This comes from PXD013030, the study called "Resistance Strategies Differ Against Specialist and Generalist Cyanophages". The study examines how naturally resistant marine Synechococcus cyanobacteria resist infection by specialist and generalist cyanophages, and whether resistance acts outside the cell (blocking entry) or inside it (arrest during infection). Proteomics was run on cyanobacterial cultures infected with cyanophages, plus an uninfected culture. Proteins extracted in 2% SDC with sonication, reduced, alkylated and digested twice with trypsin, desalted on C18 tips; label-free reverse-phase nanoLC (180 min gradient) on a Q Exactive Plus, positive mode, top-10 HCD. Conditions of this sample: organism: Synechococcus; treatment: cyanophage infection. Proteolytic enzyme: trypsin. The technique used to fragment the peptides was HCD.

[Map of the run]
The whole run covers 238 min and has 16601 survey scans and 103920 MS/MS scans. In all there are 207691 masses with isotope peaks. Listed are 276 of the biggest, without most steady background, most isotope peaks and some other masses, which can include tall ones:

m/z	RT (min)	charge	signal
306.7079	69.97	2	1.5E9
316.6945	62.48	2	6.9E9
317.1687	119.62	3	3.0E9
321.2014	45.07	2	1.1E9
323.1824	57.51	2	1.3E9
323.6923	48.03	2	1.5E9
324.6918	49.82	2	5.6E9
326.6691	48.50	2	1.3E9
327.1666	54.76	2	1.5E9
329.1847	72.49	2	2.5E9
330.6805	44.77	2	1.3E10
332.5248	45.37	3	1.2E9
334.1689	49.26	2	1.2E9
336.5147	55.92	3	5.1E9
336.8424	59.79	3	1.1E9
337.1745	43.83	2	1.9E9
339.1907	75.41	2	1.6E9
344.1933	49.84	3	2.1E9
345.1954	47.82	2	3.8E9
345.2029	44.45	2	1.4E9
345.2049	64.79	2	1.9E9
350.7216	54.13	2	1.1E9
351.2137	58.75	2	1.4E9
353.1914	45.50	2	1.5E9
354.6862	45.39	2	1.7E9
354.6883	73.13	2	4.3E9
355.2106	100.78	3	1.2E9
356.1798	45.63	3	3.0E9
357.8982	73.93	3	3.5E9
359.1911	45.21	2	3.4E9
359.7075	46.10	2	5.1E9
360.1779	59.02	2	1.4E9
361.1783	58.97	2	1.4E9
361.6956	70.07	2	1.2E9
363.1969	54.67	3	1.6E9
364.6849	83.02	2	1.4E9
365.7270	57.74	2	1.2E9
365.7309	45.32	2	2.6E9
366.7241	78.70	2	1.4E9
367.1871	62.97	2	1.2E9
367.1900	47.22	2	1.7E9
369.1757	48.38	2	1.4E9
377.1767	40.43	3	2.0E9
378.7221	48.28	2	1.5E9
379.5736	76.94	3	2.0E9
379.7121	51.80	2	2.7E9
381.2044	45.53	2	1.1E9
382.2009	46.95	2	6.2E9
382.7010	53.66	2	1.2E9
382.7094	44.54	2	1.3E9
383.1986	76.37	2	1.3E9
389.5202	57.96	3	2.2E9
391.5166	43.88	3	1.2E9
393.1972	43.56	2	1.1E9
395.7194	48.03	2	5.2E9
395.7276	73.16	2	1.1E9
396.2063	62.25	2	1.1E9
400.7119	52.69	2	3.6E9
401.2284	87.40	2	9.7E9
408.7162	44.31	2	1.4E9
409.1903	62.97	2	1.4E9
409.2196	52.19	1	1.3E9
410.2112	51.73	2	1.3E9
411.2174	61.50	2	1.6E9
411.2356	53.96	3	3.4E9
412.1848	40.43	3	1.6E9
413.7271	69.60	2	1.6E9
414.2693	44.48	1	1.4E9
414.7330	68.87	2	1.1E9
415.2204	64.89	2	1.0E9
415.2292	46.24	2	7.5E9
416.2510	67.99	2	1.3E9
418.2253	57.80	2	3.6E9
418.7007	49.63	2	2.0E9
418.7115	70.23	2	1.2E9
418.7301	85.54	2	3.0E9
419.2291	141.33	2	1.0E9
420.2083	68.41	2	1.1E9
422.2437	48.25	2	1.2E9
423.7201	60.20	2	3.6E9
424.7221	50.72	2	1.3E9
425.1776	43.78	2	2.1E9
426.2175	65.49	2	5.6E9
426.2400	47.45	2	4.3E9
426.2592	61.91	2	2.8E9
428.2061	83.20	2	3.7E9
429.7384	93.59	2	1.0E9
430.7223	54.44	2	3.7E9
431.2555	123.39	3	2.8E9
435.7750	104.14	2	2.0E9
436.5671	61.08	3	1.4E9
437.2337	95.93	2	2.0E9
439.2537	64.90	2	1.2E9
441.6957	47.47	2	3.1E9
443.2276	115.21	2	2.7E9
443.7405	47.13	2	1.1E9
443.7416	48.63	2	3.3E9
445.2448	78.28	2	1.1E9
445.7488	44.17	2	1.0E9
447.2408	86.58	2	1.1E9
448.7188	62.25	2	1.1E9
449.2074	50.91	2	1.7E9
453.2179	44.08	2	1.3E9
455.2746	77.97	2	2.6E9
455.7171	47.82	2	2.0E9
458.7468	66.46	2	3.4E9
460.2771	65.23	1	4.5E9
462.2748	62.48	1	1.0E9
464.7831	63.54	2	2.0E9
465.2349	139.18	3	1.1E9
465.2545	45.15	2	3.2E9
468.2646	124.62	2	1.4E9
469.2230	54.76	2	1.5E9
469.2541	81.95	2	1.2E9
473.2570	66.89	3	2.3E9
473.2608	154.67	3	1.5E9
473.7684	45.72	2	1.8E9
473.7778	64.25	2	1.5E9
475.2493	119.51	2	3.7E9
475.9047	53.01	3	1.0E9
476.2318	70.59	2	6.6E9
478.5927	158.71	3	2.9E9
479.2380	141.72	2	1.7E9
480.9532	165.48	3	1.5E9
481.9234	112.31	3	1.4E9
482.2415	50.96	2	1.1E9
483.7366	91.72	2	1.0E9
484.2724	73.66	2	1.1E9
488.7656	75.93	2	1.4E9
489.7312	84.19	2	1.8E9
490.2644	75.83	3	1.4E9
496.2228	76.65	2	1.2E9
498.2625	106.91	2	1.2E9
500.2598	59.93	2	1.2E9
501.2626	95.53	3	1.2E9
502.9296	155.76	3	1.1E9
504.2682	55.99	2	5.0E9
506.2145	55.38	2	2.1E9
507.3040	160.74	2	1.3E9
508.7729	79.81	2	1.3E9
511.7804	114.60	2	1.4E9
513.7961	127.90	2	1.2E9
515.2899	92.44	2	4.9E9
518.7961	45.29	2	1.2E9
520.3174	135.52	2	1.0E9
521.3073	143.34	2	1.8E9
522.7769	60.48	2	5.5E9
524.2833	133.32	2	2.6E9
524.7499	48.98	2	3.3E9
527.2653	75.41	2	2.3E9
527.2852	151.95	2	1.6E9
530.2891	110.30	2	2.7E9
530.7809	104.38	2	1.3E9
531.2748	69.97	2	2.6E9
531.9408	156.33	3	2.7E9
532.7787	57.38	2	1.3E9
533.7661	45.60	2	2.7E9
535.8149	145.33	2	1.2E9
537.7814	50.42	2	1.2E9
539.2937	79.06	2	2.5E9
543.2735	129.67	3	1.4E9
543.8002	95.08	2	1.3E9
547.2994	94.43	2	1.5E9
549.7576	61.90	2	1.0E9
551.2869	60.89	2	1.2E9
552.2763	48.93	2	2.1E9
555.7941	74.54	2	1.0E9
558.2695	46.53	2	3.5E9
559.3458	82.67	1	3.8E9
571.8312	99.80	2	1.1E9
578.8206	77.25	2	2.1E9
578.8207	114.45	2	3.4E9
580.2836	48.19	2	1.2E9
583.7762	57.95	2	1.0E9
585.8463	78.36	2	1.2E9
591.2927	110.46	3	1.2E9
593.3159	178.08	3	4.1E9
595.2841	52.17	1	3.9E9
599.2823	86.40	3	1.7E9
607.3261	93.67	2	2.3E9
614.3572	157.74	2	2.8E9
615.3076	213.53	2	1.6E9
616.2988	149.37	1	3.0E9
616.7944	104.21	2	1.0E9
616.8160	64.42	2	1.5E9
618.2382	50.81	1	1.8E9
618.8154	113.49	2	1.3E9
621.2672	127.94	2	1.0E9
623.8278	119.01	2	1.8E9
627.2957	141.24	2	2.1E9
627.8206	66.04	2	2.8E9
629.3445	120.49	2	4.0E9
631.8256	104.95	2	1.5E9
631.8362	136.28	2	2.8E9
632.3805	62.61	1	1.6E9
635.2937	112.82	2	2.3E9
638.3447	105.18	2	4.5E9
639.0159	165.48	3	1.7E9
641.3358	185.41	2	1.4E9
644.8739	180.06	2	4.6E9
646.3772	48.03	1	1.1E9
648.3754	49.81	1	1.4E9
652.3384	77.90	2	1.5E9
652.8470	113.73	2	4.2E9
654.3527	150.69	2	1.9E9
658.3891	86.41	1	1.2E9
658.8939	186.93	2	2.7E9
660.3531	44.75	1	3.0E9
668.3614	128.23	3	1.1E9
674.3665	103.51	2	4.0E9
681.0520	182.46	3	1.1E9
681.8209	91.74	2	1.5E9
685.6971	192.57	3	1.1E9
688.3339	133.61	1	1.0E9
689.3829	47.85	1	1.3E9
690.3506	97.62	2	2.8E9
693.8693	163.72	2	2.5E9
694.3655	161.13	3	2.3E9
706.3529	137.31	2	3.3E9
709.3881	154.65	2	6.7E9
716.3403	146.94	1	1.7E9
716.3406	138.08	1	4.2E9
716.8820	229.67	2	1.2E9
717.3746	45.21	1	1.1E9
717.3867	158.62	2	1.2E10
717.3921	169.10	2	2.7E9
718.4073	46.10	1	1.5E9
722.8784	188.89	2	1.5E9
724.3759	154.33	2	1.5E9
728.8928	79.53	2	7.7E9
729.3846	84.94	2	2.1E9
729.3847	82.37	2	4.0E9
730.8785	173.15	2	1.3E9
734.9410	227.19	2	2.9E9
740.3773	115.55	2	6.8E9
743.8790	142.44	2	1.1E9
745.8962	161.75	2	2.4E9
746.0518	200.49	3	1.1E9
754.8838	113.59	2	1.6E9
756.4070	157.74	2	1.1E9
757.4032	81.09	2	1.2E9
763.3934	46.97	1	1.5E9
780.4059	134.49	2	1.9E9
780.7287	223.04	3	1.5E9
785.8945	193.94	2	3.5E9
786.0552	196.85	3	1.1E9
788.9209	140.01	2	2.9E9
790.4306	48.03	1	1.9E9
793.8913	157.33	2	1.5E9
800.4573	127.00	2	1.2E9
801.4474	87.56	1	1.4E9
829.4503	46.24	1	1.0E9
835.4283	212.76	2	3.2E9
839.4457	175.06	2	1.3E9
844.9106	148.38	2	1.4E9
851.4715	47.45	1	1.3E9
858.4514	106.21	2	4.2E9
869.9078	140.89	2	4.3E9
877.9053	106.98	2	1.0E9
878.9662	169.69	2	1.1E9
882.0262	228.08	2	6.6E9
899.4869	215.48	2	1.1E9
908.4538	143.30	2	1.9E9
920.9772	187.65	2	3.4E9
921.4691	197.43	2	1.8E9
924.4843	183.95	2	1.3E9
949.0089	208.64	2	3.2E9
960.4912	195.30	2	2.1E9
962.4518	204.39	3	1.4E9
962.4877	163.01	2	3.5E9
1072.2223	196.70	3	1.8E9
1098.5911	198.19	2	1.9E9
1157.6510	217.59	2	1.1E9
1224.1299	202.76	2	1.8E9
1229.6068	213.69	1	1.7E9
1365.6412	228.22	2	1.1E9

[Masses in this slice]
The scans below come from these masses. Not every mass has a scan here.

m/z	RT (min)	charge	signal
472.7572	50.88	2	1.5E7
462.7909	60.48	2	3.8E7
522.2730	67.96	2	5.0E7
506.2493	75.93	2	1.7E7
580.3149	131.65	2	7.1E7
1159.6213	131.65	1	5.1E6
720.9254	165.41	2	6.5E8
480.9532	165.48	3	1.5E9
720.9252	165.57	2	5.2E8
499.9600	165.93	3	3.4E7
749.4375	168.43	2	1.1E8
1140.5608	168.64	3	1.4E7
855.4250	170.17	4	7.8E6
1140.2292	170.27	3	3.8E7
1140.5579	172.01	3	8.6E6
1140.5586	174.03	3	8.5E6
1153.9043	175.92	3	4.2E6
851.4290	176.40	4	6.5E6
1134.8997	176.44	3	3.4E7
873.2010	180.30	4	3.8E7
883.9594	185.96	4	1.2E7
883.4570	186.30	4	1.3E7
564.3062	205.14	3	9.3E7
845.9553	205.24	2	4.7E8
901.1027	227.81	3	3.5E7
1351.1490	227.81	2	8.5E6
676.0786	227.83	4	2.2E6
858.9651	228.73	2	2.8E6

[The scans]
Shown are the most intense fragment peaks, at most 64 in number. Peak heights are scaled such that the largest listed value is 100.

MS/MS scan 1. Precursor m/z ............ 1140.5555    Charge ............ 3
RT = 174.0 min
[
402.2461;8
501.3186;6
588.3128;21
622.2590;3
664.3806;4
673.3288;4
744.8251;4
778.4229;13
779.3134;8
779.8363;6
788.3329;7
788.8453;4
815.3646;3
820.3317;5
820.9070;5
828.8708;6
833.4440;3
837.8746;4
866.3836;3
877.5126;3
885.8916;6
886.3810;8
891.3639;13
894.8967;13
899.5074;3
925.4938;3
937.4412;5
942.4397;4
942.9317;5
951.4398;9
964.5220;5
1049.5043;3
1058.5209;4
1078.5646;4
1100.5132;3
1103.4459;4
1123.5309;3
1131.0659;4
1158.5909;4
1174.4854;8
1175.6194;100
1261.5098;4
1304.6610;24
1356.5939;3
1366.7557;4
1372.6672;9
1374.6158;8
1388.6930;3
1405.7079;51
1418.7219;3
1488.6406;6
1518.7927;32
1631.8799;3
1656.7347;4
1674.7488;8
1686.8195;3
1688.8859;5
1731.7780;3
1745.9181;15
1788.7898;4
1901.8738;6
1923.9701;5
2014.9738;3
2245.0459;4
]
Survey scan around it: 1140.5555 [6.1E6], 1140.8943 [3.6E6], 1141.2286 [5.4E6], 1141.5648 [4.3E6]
Identified fragments:
402.2461 y3+
501.3186 y4+
664.3806 y5+
778.4229 y6+
964.5220 y8+
1078.5646 y9+
1175.6194 y10+
588.3128 y10++
1304.6610 y11+
1405.7079 y12+
1518.7927 y13+
1631.8799 y14+
1688.8859 y15+
1745.9181 y16+
820.3317 b7+
891.3639 b8+
1103.4459 b10+
1174.4854 b11+
1261.5098 b12+
1488.6406 b14+
744.8251 b14++
788.3329 b15++
1674.7488 b16+
837.8746 b16++
1731.7780 b17+
866.3836 b17++
1788.7898 b18+
894.8967 b18++
1901.8738 b19+
951.4398 b19++
2014.9738 b20+
2245.0459 b22+
1158.5909 y10-NH3+
1388.6930 y12-NH3+
622.2590 b12-H2O++
1356.5939 b13-H2O+
779.8363 b15-NH3++
1656.7347 b16-H2O+
828.8708 b16-H2O++
885.8916 b18-H2O++
886.3810 b18-NH3++
942.4397 b19-H2O++
942.9317 b19-NH3++
1049.5043 b21-H2O++
Candidates:
1) AAEYM(+15.99)THAPN(+0.98)ASINSVGGIITEPNSVNYVNLR | strong
2) AAEYMTH(+15.99)APN(+0.98)ASINSVGGIITEPNSVNYVNLR | very weak
Positional isomers that this scan does not fully resolve.

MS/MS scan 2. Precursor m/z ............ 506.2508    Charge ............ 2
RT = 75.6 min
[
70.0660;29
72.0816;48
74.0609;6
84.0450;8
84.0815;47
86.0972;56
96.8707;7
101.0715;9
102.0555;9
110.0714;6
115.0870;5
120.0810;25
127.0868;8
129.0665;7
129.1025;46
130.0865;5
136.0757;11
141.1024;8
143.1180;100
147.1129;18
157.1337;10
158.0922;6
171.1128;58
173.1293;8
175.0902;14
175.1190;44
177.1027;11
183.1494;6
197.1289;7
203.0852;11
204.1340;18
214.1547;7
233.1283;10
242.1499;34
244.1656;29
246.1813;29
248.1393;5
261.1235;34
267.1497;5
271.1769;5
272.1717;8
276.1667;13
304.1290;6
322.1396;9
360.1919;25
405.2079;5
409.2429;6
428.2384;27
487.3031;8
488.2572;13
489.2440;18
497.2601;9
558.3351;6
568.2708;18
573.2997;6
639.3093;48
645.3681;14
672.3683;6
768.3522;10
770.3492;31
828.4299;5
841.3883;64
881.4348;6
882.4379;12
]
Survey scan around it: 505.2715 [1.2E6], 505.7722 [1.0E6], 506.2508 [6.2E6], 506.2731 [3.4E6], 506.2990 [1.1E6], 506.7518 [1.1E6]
Identified fragments:
175.1190 y1+
276.1667 y2+
405.2079 y3+
568.2708 y4+
639.3093 y5+
770.3492 y6+
841.3883 y7+
171.1128 b2+
242.1499 b3+
158.0922 y1-NH3+
143.1180 a2+
214.1547 a3+
175.0902 int(AM-CO)
203.0852 int(AM)
72.0816 immonium V
74.0609 immonium T
84.0450 immonium E-H2O
102.0555 immonium E
136.0757 immonium Y
Candidates:
1) AVAMAYETR | very strong

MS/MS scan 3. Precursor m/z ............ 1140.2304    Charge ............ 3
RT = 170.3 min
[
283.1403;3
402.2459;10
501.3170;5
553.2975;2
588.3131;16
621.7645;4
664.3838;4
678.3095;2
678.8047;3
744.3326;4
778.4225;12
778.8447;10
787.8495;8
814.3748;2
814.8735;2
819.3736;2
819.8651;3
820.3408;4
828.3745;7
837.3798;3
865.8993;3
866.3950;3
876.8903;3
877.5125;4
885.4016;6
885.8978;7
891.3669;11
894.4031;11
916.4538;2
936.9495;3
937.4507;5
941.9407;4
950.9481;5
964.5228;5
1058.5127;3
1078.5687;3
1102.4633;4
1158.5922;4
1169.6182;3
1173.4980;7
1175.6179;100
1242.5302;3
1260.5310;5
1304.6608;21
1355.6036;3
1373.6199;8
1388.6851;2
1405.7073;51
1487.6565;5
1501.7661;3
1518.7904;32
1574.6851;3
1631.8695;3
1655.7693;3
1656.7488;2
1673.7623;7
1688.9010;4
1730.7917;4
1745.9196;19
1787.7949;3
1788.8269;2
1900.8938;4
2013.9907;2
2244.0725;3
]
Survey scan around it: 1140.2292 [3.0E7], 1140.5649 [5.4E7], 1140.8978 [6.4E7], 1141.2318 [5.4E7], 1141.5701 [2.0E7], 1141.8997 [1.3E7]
Relative to scan 1, this peptide measures about 0.98 Da lighter. Shared peaks include that scan's y10+, y10++, y11+, y12+, y13+, y14+, y15+ and y16+. Moved by the same mass, divided by the ion's charge: scan 1's b10+ to 1102.4633, b11+ to 1173.4980, b12+ to 1260.5310, b14+ to 1487.6565, b14++ to 744.3326.
Identified fragments:
402.2459 y3+
501.3170 y4+
664.3838 y5+
778.4225 y6+
964.5228 y8+
1078.5687 y9+
1175.6179 y10+
588.3131 y10++
1304.6608 y11+
1405.7073 y12+
1518.7904 y13+
1631.8695 y14+
1688.9010 y15+
1745.9196 y16+
820.3408 b7+
891.3669 b8+
1102.4633 b10+
1173.4980 b11+
1260.5310 b12+
1373.6199 b13+
1487.6565 b14+
744.3326 b14++
1574.6851 b15+
787.8495 b15++
1673.7623 b16+
837.3798 b16++
1730.7917 b17+
865.8993 b17++
1787.7949 b18+
894.4031 b18++
1900.8938 b19+
950.9481 b19++
2013.9907 b20+
2244.0725 b22+
1158.5922 y10-NH3+
1388.6851 y12-NH3+
1501.7661 y13-NH3+
1242.5302 b12-H2O+
621.7645 b12-H2O++
1355.6036 b13-H2O+
678.3095 b13-H2O++
678.8047 b13-NH3++
778.8447 b15-H2O++
1655.7693 b16-H2O+
1656.7488 b16-NH3+
828.3745 b16-H2O++
885.4016 b18-H2O++
885.8978 b18-NH3++
941.9407 b19-H2O++
283.1403 int(APN)
866.3950 b17++ isotope
Candidates:
1) AAEYM(+15.99)THAPNASINSVGGIITEPNSVNYVNLR | very strong

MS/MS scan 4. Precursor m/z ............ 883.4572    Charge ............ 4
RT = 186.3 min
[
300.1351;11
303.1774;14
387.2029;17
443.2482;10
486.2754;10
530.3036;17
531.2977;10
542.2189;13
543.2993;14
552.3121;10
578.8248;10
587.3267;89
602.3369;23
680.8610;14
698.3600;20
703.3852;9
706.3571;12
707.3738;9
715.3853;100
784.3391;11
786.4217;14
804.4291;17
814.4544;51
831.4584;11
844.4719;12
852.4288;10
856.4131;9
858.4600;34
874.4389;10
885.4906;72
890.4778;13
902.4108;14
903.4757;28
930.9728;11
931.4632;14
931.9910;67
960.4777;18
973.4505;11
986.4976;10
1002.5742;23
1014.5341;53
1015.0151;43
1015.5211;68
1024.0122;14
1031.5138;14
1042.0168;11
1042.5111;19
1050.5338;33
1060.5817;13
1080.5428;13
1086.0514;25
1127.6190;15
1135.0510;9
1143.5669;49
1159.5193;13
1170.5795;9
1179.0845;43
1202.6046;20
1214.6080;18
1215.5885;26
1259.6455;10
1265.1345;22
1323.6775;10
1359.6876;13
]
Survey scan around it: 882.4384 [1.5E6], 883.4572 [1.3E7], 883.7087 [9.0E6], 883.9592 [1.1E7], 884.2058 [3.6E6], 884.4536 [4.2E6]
Identified fragments:
303.1774 y2+
530.3036 y4+
587.3267 y5+
715.3853 y6+
814.4544 y7+
885.4906 y8+
443.2482 y8++
1014.5341 y9+
1127.6190 y10+
986.4976 y17++
1015.0151 y18++
1050.5338 y19++
1086.0514 y20++
1143.5669 y21++
1179.0845 y22++
1214.6080 y23++
1265.1345 y24++
602.3369 b5+
703.3852 b6+
804.4291 b7+
1002.5742 b9+
552.3121 b10++
680.8610 b13++
858.4600 b17++
931.9910 b18++
1202.6046 b23++
698.3600 y6-NH3+
1042.0168 y19-NH3++
1135.0510 y21-NH3++
1170.5795 y22-NH3++
300.1351 b2-NH3+
786.4217 b7-H2O+
578.8248 b11-H2O++
707.3738 b14-H2O++
1015.5211 b20-NH3++
542.2189 int(PSQND)
1042.5111 y19-NH3++ isotope
Candidates:
1) MK(+57.02)SVVTTVVTAADAAGRFPSQNDLEAVQGNIQR | weak
2) (+57.02)-MKSVVTTVVTAADAAGRFPSQNDLEAVQGNIQR | very weak
3) M(+57.02)KSVVTTVVTAADAAGRFPSQNDLEAVQGNIQR | very weak
Positional isomers that this scan does not fully resolve.

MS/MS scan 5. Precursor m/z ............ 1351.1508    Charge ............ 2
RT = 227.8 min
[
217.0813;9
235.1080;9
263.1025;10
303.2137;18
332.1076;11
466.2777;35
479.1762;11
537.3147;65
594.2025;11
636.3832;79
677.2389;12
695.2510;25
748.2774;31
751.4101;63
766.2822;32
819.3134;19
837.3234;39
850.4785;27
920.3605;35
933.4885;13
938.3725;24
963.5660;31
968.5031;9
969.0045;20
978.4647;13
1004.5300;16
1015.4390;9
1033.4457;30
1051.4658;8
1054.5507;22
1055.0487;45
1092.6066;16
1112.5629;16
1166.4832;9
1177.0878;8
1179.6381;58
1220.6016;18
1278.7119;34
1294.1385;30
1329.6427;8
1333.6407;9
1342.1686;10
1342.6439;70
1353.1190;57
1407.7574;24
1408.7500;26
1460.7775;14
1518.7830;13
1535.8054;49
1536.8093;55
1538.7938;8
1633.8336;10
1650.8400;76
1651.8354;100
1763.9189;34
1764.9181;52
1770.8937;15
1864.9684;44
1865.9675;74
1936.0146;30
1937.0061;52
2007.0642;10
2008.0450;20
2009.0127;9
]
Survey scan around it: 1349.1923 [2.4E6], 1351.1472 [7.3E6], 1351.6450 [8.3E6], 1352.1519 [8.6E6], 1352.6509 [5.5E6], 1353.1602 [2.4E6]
Identified fragments:
303.2137 y2+
466.2777 y3+
537.3147 y4+
636.3832 y5+
751.4101 y6+
850.4785 y7+
963.5660 y8+
1092.6066 y9+
1179.6381 y10+
1278.7119 y11+
1407.7574 y12+
1535.8054 y13+
1650.8400 y14+
1763.9189 y15+
1864.9684 y16+
1936.0146 y17+
968.5031 y17++
2007.0642 y18+
1054.5507 y19++
263.1025 b2+
479.1762 b4+
594.2025 b5+
695.2510 b6+
766.2822 b7+
837.3234 b8+
938.3725 b9+
1051.4658 b10+
1166.4832 b11+
1518.7830 y13-NH3+
677.2389 b6-H2O+
748.2774 b7-H2O+
819.3134 b8-H2O+
920.3605 b9-H2O+
1033.4457 b10-H2O+
235.1080 a2+
1342.6439 prec-NH3++
217.0813 int(SE)
332.1076 int(SED)
969.0045 y17++ isotope
1055.0487 y19++ isotope
1408.7500 y12+ isotope
1536.8093 y13+ isotope
1651.8354 y14+ isotope
1764.9181 y15+ isotope
1865.9675 y16+ isotope
1937.0061 y17+ isotope
Candidates:
1) DFSEDTAATIDQEVSELVDVAYKR | very strong

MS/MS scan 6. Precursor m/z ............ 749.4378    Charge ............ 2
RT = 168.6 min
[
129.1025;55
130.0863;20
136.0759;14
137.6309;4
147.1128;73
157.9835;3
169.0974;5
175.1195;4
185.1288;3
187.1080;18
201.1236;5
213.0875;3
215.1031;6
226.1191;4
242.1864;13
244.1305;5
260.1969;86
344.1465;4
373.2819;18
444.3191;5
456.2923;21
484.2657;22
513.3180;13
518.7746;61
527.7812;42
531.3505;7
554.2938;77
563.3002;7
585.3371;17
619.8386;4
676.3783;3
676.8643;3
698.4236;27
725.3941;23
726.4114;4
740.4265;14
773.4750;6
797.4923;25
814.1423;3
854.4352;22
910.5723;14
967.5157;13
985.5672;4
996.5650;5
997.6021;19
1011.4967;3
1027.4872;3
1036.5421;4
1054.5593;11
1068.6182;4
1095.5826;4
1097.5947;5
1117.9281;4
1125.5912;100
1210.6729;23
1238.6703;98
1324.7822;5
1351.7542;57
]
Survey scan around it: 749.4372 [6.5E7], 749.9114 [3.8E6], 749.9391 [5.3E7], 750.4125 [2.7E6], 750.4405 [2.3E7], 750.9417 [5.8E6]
Identified fragments:
147.1128 y1+
260.1969 y2+
373.2819 y3+
444.3191 y4+
531.3505 y5+
773.4750 y7+
985.5672 y9+
244.1305 b2+
513.3180 b4+
725.3941 b6+
854.4352 b7+
967.5157 b8+
484.2657 b8++
1054.5593 b9+
527.7812 b9++
1125.5912 b10+
563.3002 b10++
1238.6703 b11+
619.8386 b11++
1351.7542 b12+
676.3783 b12++
130.0863 y1-NH3+
242.1864 y2-H2O+
226.1191 b2-H2O+
1036.5421 b9-H2O+
518.7746 b9-H2O++
554.2938 b10-H2O++
129.1025 a1+
1097.5947 a10+
1210.6729 a11+
740.4265 prec-H2O++
185.1288 int(AI)
201.1236 int(SI)
213.0875 int(PD)
Candidates:
1) (+57.02)-VSIRPDEISAILK | very weak

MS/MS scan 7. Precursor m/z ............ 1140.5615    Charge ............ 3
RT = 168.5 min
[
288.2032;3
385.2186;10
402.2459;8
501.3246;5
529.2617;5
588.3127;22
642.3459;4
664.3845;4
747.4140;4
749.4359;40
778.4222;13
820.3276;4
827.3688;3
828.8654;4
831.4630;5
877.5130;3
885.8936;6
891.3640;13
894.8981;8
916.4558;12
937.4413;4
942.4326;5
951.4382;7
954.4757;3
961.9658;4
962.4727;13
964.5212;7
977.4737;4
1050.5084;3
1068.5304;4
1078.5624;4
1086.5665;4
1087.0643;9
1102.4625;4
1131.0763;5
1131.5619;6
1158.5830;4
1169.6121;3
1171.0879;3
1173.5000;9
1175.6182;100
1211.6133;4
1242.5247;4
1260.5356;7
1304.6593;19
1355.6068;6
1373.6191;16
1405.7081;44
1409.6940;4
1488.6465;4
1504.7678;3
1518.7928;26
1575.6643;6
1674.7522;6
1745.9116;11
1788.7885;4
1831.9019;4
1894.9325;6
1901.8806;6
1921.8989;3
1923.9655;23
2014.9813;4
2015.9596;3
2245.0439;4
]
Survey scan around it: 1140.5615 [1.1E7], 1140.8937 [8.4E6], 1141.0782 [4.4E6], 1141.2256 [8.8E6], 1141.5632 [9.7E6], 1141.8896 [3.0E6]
The same precursor as scan 1, but 6 min earlier. A modification may sit on another residue here, which would move the fragments between the two sites. Shared peaks include that scan's y8+, y9+, y10+, y10++, y11+, y12+, y13+ and y16+.
Identified fragments:
288.2032 y2+
402.2459 y3+
664.3845 y5+
778.4222 y6+
964.5212 y8+
1078.5624 y9+
1175.6182 y10+
588.3127 y10++
1304.6593 y11+
1405.7081 y12+
1518.7928 y13+
1745.9116 y16+
820.3276 b7+
891.3640 b8+
1102.4625 b10+
1173.5000 b11+
1260.5356 b12+
1373.6191 b13+
1488.6465 b14+
1575.6643 b15+
1674.7522 b16+
1788.7885 b18+
894.8981 b18++
1901.8806 b19+
951.4382 b19++
2245.0439 b22+
385.2186 y3-NH3+
1158.5830 y10-NH3+
827.3688 b8-CH4SO+
1242.5247 b12-H2O+
1355.6068 b13-H2O+
828.8654 b16-H2O++
885.8936 b18-H2O++
942.4326 b19-H2O++
Candidates:
1) AAEYM(+15.99)THAPNASIN(+0.98)SVGGIITEPNSVNYVNLR | strong

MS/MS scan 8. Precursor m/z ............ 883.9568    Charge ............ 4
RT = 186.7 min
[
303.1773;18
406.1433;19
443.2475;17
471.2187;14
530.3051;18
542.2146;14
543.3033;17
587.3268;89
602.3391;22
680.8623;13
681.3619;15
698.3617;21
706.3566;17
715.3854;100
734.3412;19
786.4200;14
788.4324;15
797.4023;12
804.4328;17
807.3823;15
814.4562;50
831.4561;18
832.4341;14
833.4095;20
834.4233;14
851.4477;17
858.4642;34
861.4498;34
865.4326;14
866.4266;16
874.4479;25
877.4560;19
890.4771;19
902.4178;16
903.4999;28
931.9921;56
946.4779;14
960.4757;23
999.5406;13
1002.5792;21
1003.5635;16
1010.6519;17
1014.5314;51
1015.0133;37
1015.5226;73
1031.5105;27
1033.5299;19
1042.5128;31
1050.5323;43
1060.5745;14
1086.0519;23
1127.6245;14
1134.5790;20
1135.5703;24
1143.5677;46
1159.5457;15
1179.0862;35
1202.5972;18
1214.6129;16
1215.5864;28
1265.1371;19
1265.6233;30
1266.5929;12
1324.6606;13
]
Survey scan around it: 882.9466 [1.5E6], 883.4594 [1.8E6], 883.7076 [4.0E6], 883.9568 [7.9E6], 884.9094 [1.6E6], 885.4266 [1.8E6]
Identified fragments: no ion series assigned
Candidates: not identified

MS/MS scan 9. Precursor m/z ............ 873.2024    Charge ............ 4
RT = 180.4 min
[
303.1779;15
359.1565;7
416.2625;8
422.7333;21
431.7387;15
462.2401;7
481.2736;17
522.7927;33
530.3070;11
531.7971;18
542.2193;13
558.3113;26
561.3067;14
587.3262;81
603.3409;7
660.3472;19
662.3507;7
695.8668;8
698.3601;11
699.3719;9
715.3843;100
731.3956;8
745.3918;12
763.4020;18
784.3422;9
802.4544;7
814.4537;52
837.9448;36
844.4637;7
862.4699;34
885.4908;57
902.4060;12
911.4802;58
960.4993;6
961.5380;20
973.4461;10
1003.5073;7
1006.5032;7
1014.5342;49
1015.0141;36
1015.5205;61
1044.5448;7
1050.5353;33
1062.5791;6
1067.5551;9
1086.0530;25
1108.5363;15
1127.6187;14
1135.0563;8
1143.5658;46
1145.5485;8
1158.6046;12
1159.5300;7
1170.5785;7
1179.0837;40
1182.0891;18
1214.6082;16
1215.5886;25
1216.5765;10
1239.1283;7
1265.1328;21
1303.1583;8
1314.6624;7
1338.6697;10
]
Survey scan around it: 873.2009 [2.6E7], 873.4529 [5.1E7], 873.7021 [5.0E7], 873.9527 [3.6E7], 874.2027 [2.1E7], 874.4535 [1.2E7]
Identified fragments:
303.1779 y2+
416.2625 y3+
530.3070 y4+
587.3262 y5+
715.3843 y6+
814.4537 y7+
885.4908 y8+
1014.5342 y9+
1127.6187 y10+
1015.0141 y18++
1050.5353 y19++
1086.0530 y20++
1143.5658 y21++
1179.0837 y22++
1214.6082 y23++
1265.1328 y24++
1314.6624 y25++
462.2401 b4+
561.3067 b5+
662.3507 b6+
763.4020 b7+
862.4699 b8+
431.7387 b8++
961.5380 b9+
481.2736 b9++
1062.5791 b10+
531.7971 b10++
660.3472 b13++
695.8668 b14++
837.9448 b17++
911.4802 b18++
1067.5551 b21++
1182.0891 b23++
1303.1583 b25++
1338.6697 b26++
698.3601 y6-NH3+
1006.5032 y18-NH3++
1135.0563 y21-NH3++
1170.5785 y22-NH3++
745.3918 b7-H2O+
844.4637 b8-H2O+
422.7333 b8-H2O++
522.7927 b10-H2O++
558.3113 b11-H2O++
359.1565 int(TAAD)
542.2193 int(PSQND)
1015.5205 y18++ isotope
Candidates:
1) M(+15.99)KSVVTTVVTAADAAGRFPSQNDLEAVQGNIQR | very strong

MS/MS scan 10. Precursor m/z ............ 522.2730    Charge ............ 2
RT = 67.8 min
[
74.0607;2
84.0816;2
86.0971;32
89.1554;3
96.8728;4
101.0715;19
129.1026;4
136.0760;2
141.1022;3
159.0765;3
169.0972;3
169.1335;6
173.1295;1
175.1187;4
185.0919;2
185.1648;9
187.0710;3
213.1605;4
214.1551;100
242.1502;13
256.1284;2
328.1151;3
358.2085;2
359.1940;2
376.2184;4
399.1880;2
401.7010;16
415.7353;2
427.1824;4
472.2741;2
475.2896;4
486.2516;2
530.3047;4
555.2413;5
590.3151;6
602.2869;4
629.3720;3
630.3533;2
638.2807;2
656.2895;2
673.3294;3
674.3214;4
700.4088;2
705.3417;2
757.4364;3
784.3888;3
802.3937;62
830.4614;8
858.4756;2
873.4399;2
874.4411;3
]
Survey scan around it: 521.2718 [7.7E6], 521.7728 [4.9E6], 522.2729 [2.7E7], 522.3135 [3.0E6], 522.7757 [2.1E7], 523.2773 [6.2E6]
Identified fragments:
175.1187 y1+
602.2869 y6+
673.3294 y7+
873.4399 y9+
169.0972 b2+
256.1284 b3+
141.1022 a2+
86.0971 immonium L/I
874.4411 y9+ isotope
Candidates:
1) APSLASGPADR selected as M+2 | weak

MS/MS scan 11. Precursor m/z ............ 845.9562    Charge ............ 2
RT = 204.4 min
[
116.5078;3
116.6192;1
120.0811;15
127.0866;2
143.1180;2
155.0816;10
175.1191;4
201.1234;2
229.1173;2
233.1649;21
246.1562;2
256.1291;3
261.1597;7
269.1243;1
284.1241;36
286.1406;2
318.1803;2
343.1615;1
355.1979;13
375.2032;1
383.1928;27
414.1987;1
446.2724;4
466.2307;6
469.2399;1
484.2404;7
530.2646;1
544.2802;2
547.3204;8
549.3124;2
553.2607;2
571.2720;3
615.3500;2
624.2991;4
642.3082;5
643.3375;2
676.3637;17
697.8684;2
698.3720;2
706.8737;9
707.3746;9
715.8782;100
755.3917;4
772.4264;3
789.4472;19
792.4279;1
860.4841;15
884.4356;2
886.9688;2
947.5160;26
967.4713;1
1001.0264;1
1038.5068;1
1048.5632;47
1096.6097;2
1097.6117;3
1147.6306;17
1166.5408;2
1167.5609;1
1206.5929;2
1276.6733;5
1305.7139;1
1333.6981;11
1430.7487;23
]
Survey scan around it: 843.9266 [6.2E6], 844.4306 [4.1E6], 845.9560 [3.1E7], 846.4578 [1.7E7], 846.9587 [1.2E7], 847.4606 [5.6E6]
Identified fragments:
175.1191 y1+
246.1562 y2+
446.2724 y4+
547.3204 y5+
676.3637 y6+
789.4472 y7+
860.4841 y8+
947.5160 y9+
1048.5632 y10+
1147.6306 y11+
1276.6733 y12+
1333.6981 y13+
1430.7487 y14+
715.8782 y14++
772.4264 y15++
261.1597 b2+
544.2802 b5+
706.8737 y14-H2O++
233.1649 a2+
127.0866 int(PG-CO)
155.0816 int(PG)
201.1234 int(VT)
229.1173 int(EV)
284.1241 int(PGE)
286.1406 int(GEV)
383.1928 int(PGEV)
484.2404 int(PGEVT)
571.2720 int(PGEVTS)
120.0811 immonium F
707.3746 y14-H2O++ isotope
Candidates:
1) FLPGEVTSAIETSLAR | very strong

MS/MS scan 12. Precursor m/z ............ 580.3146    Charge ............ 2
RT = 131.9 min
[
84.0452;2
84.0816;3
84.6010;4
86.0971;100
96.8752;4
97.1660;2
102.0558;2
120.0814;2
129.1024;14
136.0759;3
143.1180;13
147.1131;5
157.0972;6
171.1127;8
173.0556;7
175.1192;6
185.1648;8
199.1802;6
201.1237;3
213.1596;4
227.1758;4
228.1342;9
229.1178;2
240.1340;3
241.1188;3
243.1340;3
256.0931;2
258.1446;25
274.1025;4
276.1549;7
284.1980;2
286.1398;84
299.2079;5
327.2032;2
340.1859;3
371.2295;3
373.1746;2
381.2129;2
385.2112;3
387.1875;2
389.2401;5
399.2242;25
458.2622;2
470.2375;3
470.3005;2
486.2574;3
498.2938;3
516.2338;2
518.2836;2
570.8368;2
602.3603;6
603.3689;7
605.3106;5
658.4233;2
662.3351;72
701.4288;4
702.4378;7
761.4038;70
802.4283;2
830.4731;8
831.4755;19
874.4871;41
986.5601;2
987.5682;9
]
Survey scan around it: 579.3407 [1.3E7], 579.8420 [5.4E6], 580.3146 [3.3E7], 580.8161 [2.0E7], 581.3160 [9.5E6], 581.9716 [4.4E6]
Identified fragments:
147.1131 y1+
276.1549 y2+
389.2401 y3+
518.2836 y4+
605.3106 y5+
662.3351 y6+
761.4038 y7+
874.4871 y8+
987.5682 y9+
173.0556 b2+
286.1398 b3+
399.2242 b4+
498.2938 b5+
129.1024 y1-H2O+
371.2295 y3-H2O+
258.1446 a3+
470.3005 a5+
157.0972 int(VG)
185.1648 int(LV-CO)
199.1802 int(LL-CO)
213.1596 int(LV)
227.1758 int(LL)
243.1340 int(EI)
256.0931 int(GSE-H2O)
274.1025 int(GSE)
284.1980 int(GLL)
373.1746 int(VGSE)
387.1875 int(GSEI)
84.0452 immonium E-H2O
84.0816 immonium K-NH3
86.0971 immonium L/I
102.0558 immonium E
Candidates:
1) DGLLVGSEIEK | very strong
Probable co-eluting peptide: GLGVEVTQVVR/2 at m/z 578.84, with b2+ 171.1127, y1+ 175.1192, b3+ 228.1342, b4+ 327.2032, y5+ 602.3603, y6+ 701.4288, y7+ 830.4731, y9+ 986.5601

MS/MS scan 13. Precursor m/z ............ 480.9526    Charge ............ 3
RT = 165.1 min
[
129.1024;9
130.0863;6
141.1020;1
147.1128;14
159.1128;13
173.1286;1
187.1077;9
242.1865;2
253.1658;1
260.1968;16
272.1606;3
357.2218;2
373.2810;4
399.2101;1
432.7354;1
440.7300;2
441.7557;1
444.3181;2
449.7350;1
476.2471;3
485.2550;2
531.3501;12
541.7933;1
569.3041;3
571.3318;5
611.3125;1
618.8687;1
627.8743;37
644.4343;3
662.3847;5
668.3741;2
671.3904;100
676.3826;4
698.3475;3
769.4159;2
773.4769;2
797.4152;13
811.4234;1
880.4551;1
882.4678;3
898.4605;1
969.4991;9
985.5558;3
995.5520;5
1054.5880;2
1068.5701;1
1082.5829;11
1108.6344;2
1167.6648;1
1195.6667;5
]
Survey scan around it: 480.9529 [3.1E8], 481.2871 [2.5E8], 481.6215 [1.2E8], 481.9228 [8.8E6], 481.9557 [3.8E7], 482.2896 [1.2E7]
Identified fragments:
147.1128 y1+
260.1968 y2+
373.2810 y3+
444.3181 y4+
531.3501 y5+
644.4343 y6+
773.4769 y7+
985.5558 y9+
571.3318 y10++
627.8743 y11++
671.3904 y12++
187.1077 b2+
668.3741 b6+
797.4152 b7+
399.2101 b7++
1068.5701 b10+
129.1024 y1-H2O+
130.0863 y1-NH3+
242.1865 y2-H2O+
618.8687 y11-H2O++
662.3847 y12-H2O++
159.1128 a2+
769.4159 a7+
272.1606 int(ISA)
357.2218 int(SIR)
Candidates:
1) VSIRPDEISAILK | very strong

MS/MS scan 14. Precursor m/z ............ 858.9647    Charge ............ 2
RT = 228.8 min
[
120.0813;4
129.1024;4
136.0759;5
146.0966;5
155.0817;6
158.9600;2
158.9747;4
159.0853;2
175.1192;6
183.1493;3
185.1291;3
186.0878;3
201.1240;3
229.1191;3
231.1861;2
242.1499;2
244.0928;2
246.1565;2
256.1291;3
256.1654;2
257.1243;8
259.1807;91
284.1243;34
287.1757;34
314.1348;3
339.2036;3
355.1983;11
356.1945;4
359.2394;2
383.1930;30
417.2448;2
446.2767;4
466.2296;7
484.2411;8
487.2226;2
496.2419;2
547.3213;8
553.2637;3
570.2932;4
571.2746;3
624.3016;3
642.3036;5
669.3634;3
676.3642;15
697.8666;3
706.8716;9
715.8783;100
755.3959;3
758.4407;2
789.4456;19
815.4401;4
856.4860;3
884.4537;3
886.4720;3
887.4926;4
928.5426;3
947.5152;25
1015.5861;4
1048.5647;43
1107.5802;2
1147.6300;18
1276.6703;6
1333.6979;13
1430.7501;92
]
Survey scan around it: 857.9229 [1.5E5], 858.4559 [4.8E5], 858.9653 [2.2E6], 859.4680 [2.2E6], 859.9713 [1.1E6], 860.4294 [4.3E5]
Relative to scan 11, this peptide measures about 26.02 Da heavier. Recurring here: that scan's y7+, y9+, y10+, y11+, y12+, y13+, y14+ and y14++. Moved by the same mass: scan 11's b2+ to 287.1757, b5+ to 570.2932.
Identified fragments:
175.1192 y1+
246.1565 y2+
359.2394 y3+
446.2767 y4+
547.3213 y5+
676.3642 y6+
789.4456 y7+
947.5152 y9+
1048.5647 y10+
1147.6300 y11+
1276.6703 y12+
1333.6979 y13+
1430.7501 y14+
715.8783 y14++
287.1757 b2+
570.2932 b5+
669.3634 b6+
706.8716 y14-H2O++
146.0966 a1+
259.1807 a2+
155.0817 int(PG)
185.1291 int(AI)
201.1240 int(VT)
229.1191 int(EV)
284.1243 int(PGE)
383.1930 int(PGEV)
484.2411 int(PGEVT)
571.2746 int(PGEVTS)
120.0813 immonium F
Candidates:
1) (+26.02)-FLPGEVTSAIETSLAR | moderate

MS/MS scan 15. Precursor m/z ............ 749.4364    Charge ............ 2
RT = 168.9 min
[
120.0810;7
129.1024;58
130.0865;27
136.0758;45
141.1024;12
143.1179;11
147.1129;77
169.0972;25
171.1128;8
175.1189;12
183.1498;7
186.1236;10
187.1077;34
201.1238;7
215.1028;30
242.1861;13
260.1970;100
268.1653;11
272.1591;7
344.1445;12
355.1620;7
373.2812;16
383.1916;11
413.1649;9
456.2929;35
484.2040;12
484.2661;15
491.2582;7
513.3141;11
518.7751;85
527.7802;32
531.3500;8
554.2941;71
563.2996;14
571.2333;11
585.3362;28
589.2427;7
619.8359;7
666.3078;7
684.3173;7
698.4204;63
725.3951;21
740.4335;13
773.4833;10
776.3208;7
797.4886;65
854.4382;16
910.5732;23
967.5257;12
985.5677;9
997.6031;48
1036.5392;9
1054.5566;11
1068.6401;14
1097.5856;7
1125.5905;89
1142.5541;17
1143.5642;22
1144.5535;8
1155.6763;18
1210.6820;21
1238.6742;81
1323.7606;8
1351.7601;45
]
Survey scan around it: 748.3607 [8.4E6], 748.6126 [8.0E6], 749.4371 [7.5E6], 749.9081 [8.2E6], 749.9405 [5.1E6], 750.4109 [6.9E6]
Identified fragments: no ion series assigned
Candidates: unassigned

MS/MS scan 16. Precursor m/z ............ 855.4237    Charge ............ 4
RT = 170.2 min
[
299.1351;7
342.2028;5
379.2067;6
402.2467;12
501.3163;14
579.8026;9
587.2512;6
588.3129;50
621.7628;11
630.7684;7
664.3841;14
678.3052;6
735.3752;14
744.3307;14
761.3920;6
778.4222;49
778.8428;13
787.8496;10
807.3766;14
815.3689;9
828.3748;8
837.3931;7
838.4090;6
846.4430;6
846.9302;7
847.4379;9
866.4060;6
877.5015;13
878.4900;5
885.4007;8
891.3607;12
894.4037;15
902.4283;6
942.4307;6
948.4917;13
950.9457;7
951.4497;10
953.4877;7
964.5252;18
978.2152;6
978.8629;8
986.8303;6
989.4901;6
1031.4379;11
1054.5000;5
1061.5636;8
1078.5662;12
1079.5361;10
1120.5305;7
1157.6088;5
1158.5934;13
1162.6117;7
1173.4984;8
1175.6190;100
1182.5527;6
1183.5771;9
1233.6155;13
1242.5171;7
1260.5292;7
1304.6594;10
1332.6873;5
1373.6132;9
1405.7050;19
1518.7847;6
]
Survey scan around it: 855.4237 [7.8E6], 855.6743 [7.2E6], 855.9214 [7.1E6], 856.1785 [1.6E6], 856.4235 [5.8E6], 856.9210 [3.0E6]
The same neutral mass as scan 3, in a different charge state and at about the same time. Shared peaks include scan 3's y6+, y8+, y9+, y10+, y10++, y11+, y12+ and y13+.
Identified fragments:
402.2467 y3+
501.3163 y4+
664.3841 y5+
778.4222 y6+
964.5252 y8+
1078.5662 y9+
1175.6190 y10+
588.3129 y10++
1304.6594 y11+
1405.7050 y12+
1518.7847 y13+
891.3607 b8+
1173.4984 b11+
587.2512 b11++
1260.5292 b12+
630.7684 b12++
1373.6132 b13+
744.3307 b14++
787.8496 b15++
837.3931 b16++
894.4037 b18++
950.9457 b19++
761.3920 y6-NH3+
1157.6088 y10-H2O+
1158.5934 y10-NH3+
579.8026 y10-NH3++
1242.5171 b12-H2O+
621.7628 b12-H2O++
678.3052 b13-H2O++
778.8428 b15-H2O++
828.3748 b16-H2O++
885.4007 b18-H2O++
942.4307 b19-NH3++
299.1351 int(PNS)
951.4497 b19++ isotope
Candidates:
1) AAEYM(+15.99)THAPNASINSVGGIITEPNSVNYVNLR | very strong

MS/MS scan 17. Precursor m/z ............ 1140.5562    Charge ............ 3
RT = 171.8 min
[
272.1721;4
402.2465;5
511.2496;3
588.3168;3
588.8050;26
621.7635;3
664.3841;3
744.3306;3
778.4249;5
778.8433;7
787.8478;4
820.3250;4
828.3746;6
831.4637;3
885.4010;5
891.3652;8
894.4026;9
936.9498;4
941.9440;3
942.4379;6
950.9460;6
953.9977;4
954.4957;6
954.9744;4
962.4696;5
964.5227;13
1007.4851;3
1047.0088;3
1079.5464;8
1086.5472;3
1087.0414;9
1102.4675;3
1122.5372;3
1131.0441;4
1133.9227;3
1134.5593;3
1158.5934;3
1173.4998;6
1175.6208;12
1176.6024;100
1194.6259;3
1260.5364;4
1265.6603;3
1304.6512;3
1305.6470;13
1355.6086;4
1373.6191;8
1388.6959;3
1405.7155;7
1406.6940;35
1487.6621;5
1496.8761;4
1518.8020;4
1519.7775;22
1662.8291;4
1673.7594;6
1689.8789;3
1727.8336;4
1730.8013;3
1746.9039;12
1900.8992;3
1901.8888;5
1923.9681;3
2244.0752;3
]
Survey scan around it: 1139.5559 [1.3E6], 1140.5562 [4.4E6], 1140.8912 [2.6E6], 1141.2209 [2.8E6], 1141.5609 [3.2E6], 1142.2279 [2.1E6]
Same precursor as scan 1, but 2 min earlier. A modification may sit on another residue here, which would move the fragments between the two sites. Recurring here: that scan's b7+, b8+, y3+, y5+, y6+ and y8+.
Identified fragments:
402.2465 y3+
664.3841 y5+
778.4249 y6+
964.5227 y8+
1079.5464 y9+
1176.6024 y10+
588.8050 y10++
1305.6470 y11+
1406.6940 y12+
1519.7775 y13+
1689.8789 y15+
1746.9039 y16+
820.3250 b7+
891.3652 b8+
1102.4675 b10+
1173.4998 b11+
1260.5364 b12+
1373.6191 b13+
1487.6621 b14+
744.3306 b14++
787.8478 b15++
1673.7594 b16+
1730.8013 b17+
894.4026 b18++
1900.8992 b19+
950.9460 b19++
1007.4851 b20++
2244.0752 b22+
1122.5372 b22++
1158.5934 y10-H2O+
1388.6959 y12-H2O+
621.7635 b12-H2O++
1355.6086 b13-H2O+
778.8433 b15-H2O++
828.3746 b16-H2O++
885.4010 b18-H2O++
941.9440 b19-H2O++
942.4379 b19-NH3++
1134.5593 prec-H2O+++
1901.8888 b19+ isotope
Candidates:
1) AAEYM(+15.99)THAPNASINSVGGIITEPN(+0.98)SVNYVNLR | strong

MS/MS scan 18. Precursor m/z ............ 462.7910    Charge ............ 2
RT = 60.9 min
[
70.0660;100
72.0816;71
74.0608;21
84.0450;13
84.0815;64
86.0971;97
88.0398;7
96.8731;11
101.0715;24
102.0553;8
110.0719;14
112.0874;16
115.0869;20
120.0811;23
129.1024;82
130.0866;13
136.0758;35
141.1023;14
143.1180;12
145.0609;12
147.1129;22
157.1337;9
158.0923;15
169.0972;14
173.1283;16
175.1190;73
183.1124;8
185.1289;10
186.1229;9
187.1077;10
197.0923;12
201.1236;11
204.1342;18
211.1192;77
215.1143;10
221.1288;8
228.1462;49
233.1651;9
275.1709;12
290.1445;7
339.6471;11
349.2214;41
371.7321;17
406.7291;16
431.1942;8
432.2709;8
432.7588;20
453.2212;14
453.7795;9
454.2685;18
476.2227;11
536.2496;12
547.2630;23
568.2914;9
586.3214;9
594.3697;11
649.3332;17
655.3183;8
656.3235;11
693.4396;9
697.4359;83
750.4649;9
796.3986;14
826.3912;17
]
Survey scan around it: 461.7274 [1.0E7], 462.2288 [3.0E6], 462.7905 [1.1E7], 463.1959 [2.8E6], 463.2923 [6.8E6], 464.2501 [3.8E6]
Identified fragments:
175.1190 y1+
697.4359 y7+
349.2214 y7++
228.1462 b2+
594.3697 b6+
693.4396 b7+
750.4649 b8+
158.0923 y1-NH3+
215.1143 y2-NH3+
211.1192 b2-NH3+
453.7795 prec-H2O++
70.0660 immonium P
72.0816 immonium V
86.0971 immonium L/I
112.0874 immonium R-NH3
Candidates:
1) ARPGVLVGR | strong

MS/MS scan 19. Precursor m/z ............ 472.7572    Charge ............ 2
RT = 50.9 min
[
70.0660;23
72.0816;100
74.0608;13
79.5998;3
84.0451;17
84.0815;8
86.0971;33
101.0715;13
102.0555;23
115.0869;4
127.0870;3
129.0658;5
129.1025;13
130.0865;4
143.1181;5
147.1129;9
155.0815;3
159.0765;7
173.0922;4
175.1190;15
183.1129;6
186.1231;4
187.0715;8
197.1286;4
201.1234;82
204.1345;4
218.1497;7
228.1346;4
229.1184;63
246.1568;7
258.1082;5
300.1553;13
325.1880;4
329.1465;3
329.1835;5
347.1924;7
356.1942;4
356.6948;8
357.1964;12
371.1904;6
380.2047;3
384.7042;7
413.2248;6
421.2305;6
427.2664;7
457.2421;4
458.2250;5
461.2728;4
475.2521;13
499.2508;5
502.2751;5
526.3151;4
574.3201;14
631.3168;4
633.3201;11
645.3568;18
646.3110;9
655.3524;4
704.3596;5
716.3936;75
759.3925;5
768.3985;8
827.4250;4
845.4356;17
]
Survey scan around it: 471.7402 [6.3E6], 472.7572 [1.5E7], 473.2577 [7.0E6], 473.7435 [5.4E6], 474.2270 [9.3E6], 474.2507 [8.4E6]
Identified fragments:
147.1129 y1+
218.1497 y2+
347.1924 y3+
475.2521 y4+
574.3201 y5+
645.3568 y6+
716.3936 y7+
845.4356 y8+
229.1184 b2+
300.1553 b3+
371.1904 b4+
129.1025 y1-H2O+
130.0865 y1-NH3+
329.1835 y3-H2O+
457.2421 y4-H2O+
458.2250 y4-NH3+
827.4250 y8-H2O+
201.1234 a2+
228.1346 int(VQ)
258.1082 int(QE)
329.1465 int(QEA)
72.0816 immonium V
84.0451 immonium E-H2O
84.0815 immonium K-NH3
101.0715 immonium Q
102.0555 immonium E
Candidates:
1) VEAAVQEAK | very strong

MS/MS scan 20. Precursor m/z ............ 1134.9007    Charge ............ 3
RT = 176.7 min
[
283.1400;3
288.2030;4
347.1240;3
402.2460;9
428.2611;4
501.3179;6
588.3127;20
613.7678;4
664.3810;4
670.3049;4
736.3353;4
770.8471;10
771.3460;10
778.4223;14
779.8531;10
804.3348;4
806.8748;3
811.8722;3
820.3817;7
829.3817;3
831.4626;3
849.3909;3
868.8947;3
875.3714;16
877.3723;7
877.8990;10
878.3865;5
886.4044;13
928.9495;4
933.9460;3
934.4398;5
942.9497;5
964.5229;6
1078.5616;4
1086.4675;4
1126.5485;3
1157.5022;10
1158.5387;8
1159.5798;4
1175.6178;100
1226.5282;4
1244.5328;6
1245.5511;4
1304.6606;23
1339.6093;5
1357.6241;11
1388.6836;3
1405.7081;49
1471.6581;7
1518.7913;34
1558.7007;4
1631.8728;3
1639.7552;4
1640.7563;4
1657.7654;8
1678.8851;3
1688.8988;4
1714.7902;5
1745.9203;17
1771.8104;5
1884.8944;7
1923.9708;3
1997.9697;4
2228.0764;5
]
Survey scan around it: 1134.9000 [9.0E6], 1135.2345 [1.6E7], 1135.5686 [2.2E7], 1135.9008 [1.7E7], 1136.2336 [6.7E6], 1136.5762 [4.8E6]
Compared with scan 16, this peptide measures about 15.99 Da lighter. Shared peaks include that scan's y6+, y8+, y9+, y10+, y10++, y11+, y12+ and y13+. Shifted by that mass, divided by the ion's charge: scan 16's b8+ to 875.3714, b11+ to 1157.5022, b12+ to 1244.5328, b13+ to 1357.6241, b14++ to 736.3353.
Identified fragments:
288.2030 y2+
402.2460 y3+
501.3179 y4+
664.3810 y5+
778.4223 y6+
964.5229 y8+
1078.5616 y9+
1175.6178 y10+
588.3127 y10++
1304.6606 y11+
1405.7081 y12+
1518.7913 y13+
1631.8728 y14+
1688.8988 y15+
1745.9203 y16+
804.3348 b7+
875.3714 b8+
1086.4675 b10+
1157.5022 b11+
1244.5328 b12+
1357.6241 b13+
1471.6581 b14+
736.3353 b14++
1558.7007 b15+
779.8531 b15++
1657.7654 b16+
829.3817 b16++
1714.7902 b17+
1771.8104 b18+
886.4044 b18++
1884.8944 b19+
942.9497 b19++
1997.9697 b20+
2228.0764 b22+
1388.6836 y12-NH3+
1226.5282 b12-H2O+
613.7678 b12-H2O++
1339.6093 b13-H2O+
670.3049 b13-H2O++
770.8471 b15-H2O++
771.3460 b15-NH3++
1639.7552 b16-H2O+
820.3817 b16-H2O++
849.3909 b17-NH3++
877.8990 b18-NH3++
933.9460 b19-H2O++
934.4398 b19-NH3++
283.1400 int(APN)
1640.7563 b16-H2O+ isotope
Candidates:
1) AAEYMTHAPNASINSVGGIITEPNSVNYVNLR | very strong

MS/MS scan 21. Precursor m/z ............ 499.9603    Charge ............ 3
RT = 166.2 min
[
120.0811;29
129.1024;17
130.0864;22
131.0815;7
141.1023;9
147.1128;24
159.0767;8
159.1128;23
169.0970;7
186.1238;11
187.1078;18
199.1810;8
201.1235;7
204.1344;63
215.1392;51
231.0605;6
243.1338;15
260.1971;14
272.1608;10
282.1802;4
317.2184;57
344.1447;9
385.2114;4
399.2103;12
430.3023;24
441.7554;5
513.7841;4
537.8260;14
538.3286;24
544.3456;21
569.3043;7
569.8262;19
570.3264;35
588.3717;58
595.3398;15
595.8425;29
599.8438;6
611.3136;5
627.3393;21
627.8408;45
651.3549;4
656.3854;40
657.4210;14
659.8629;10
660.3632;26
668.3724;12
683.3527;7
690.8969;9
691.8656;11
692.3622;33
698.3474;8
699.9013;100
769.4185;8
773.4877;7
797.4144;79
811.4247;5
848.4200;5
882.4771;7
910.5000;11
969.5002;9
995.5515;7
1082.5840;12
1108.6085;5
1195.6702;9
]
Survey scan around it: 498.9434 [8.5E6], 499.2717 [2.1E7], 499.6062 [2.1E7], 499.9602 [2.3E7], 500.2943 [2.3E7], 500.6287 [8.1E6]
Identified fragments: no ion series assigned
Candidates: no peptide assigned

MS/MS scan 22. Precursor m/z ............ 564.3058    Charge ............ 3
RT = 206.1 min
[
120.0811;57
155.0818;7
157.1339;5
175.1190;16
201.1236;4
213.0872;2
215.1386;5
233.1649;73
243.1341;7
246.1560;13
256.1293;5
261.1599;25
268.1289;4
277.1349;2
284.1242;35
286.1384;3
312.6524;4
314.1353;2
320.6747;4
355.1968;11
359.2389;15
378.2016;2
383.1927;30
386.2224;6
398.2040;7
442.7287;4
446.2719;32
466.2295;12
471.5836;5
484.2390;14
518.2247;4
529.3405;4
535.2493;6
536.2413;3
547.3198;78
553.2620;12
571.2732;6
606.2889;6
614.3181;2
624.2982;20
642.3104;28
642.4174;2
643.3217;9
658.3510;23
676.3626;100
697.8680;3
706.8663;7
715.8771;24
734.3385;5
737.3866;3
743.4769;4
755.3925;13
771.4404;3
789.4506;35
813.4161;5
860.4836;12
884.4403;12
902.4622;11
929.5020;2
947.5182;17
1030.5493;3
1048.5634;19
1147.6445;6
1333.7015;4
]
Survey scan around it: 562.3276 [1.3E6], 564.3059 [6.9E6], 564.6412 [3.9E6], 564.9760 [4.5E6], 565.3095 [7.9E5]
The same neutral mass as scan 11, in a different charge state, but 2 min later. Shared peaks include that scan's y5+, y6+, y7+, y8+, y9+, y10+, y13+ and y14++.
Identified fragments:
175.1190 y1+
246.1560 y2+
359.2389 y3+
446.2719 y4+
547.3198 y5+
676.3626 y6+
789.4506 y7+
860.4836 y8+
947.5182 y9+
1048.5634 y10+
1333.7015 y13+
715.8771 y14++
261.1599 b2+
902.4622 b9+
658.3510 y6-H2O+
771.4404 y7-H2O+
386.2224 y7-H2O++
929.5020 y9-H2O+
1030.5493 y10-H2O+
706.8663 y14-H2O++
813.4161 b8-H2O+
233.1649 a2+
155.0818 int(PG)
201.1236 int(VT)
215.1386 int(IE-CO)
243.1341 int(IE)
268.1289 int(GEV-H2O)
284.1242 int(PGE)
286.1384 int(GEV)
383.1927 int(PGEV)
484.2390 int(PGEVT)
571.2732 int(PGEVTS)
120.0811 immonium F
Candidates:
1) FLPGEVTSAIETSLAR | very strong

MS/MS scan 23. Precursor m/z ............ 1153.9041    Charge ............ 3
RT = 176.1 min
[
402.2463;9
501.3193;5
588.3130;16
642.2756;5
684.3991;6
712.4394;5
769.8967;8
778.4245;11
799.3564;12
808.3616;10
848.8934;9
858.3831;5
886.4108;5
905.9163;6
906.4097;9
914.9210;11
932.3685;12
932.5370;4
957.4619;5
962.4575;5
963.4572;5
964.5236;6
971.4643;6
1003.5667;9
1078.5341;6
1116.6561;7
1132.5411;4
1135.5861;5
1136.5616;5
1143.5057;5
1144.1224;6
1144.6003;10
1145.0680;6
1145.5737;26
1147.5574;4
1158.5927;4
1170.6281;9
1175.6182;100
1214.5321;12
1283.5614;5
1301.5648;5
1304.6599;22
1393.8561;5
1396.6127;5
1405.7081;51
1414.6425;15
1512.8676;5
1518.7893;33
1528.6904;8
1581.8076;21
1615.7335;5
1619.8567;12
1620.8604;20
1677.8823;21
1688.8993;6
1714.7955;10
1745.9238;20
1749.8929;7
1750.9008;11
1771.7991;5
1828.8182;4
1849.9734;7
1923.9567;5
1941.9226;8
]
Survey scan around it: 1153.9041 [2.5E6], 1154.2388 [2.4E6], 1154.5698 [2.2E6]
Identified fragments:
402.2463 y3+
501.3193 y4+
778.4245 y6+
964.5236 y8+
1175.6182 y10+
588.3130 y10++
1304.6599 y11+
1405.7081 y12+
1518.7893 y13+
1688.8993 y15+
1745.9238 y16+
1143.5057 b10+
1214.5321 b11+
1301.5648 b12+
1414.6425 b13+
1528.6904 b14+
1615.7335 b15+
808.3616 b15++
1714.7955 b16+
1771.7991 b17+
886.4108 b17++
1828.8182 b18+
914.9210 b18++
1941.9226 b19+
971.4643 b19++
1078.5341 b21++
1158.5927 y10-NH3+
1283.5614 b12-H2O+
642.2756 b12-H2O++
799.3564 b15-H2O++
848.8934 b16-H2O++
905.9163 b18-H2O++
906.4097 b18-NH3++
962.4575 b19-H2O++
Candidates:
1) AAEYMTH(+57.02)APNASINSVGGIITEPNSVNYVNLR | weak
2) AAEYM(+57.02)THAPNASINSVGGIITEPNSVNYVNLR | very weak
3) AAE(+57.02)YMTHAPNASINSVGGIITEPNSVNYVNLR | very weak
Positional isomers that this scan does not fully resolve.

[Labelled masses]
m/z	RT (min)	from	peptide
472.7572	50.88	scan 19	VEAAVQEAK
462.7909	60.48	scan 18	ARPGVLVGR
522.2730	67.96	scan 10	APSLASGPADR selected as M+2 (only a guess)
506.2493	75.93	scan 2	AVAMAYETR
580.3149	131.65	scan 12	DGLLVGSEIEK
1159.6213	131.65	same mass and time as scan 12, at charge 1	DGLLVGSEIEK
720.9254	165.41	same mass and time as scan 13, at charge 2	VSIRPDEISAILK
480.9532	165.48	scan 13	VSIRPDEISAILK
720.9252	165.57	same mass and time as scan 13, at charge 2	VSIRPDEISAILK
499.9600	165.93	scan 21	not assigned
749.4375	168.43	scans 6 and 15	(+57.02)-VSIRPDEISAILK (only a guess)
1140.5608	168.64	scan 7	AAEYM(+15.99)THAPNASIN(+0.98)SVGGIITEPNSVNYVNLR
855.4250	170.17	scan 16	AAEYM(+15.99)THAPNASINSVGGIITEPNSVNYVNLR
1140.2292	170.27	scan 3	AAEYM(+15.99)THAPNASINSVGGIITEPNSVNYVNLR
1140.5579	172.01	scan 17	AAEYM(+15.99)THAPNASINSVGGIITEPN(+0.98)SVNYVNLR
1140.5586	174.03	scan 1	AAEYM(+15.99)THAPN(+0.98)ASINSVGGIITEPNSVNYVNLR (site uncertain)
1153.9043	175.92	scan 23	AAEYMTH(+57.02)APNASINSVGGIITEPNSVNYVNLR (only a guess)
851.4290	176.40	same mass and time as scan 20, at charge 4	AAEYMTHAPNASINSVGGIITEPNSVNYVNLR
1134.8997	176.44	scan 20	AAEYMTHAPNASINSVGGIITEPNSVNYVNLR
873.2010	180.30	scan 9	M(+15.99)KSVVTTVVTAADAAGRFPSQNDLEAVQGNIQR
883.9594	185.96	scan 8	not assigned
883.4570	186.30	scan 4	MK(+57.02)SVVTTVVTAADAAGRFPSQNDLEAVQGNIQR (only a guess)
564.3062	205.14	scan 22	FLPGEVTSAIETSLAR
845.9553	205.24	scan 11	FLPGEVTSAIETSLAR
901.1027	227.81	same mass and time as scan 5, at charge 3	DFSEDTAATIDQEVSELVDVAYKR
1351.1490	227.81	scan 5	DFSEDTAATIDQEVSELVDVAYKR
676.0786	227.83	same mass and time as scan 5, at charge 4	DFSEDTAATIDQEVSELVDVAYKR
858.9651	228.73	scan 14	(+26.02)-FLPGEVTSAIETSLAR (uncertain)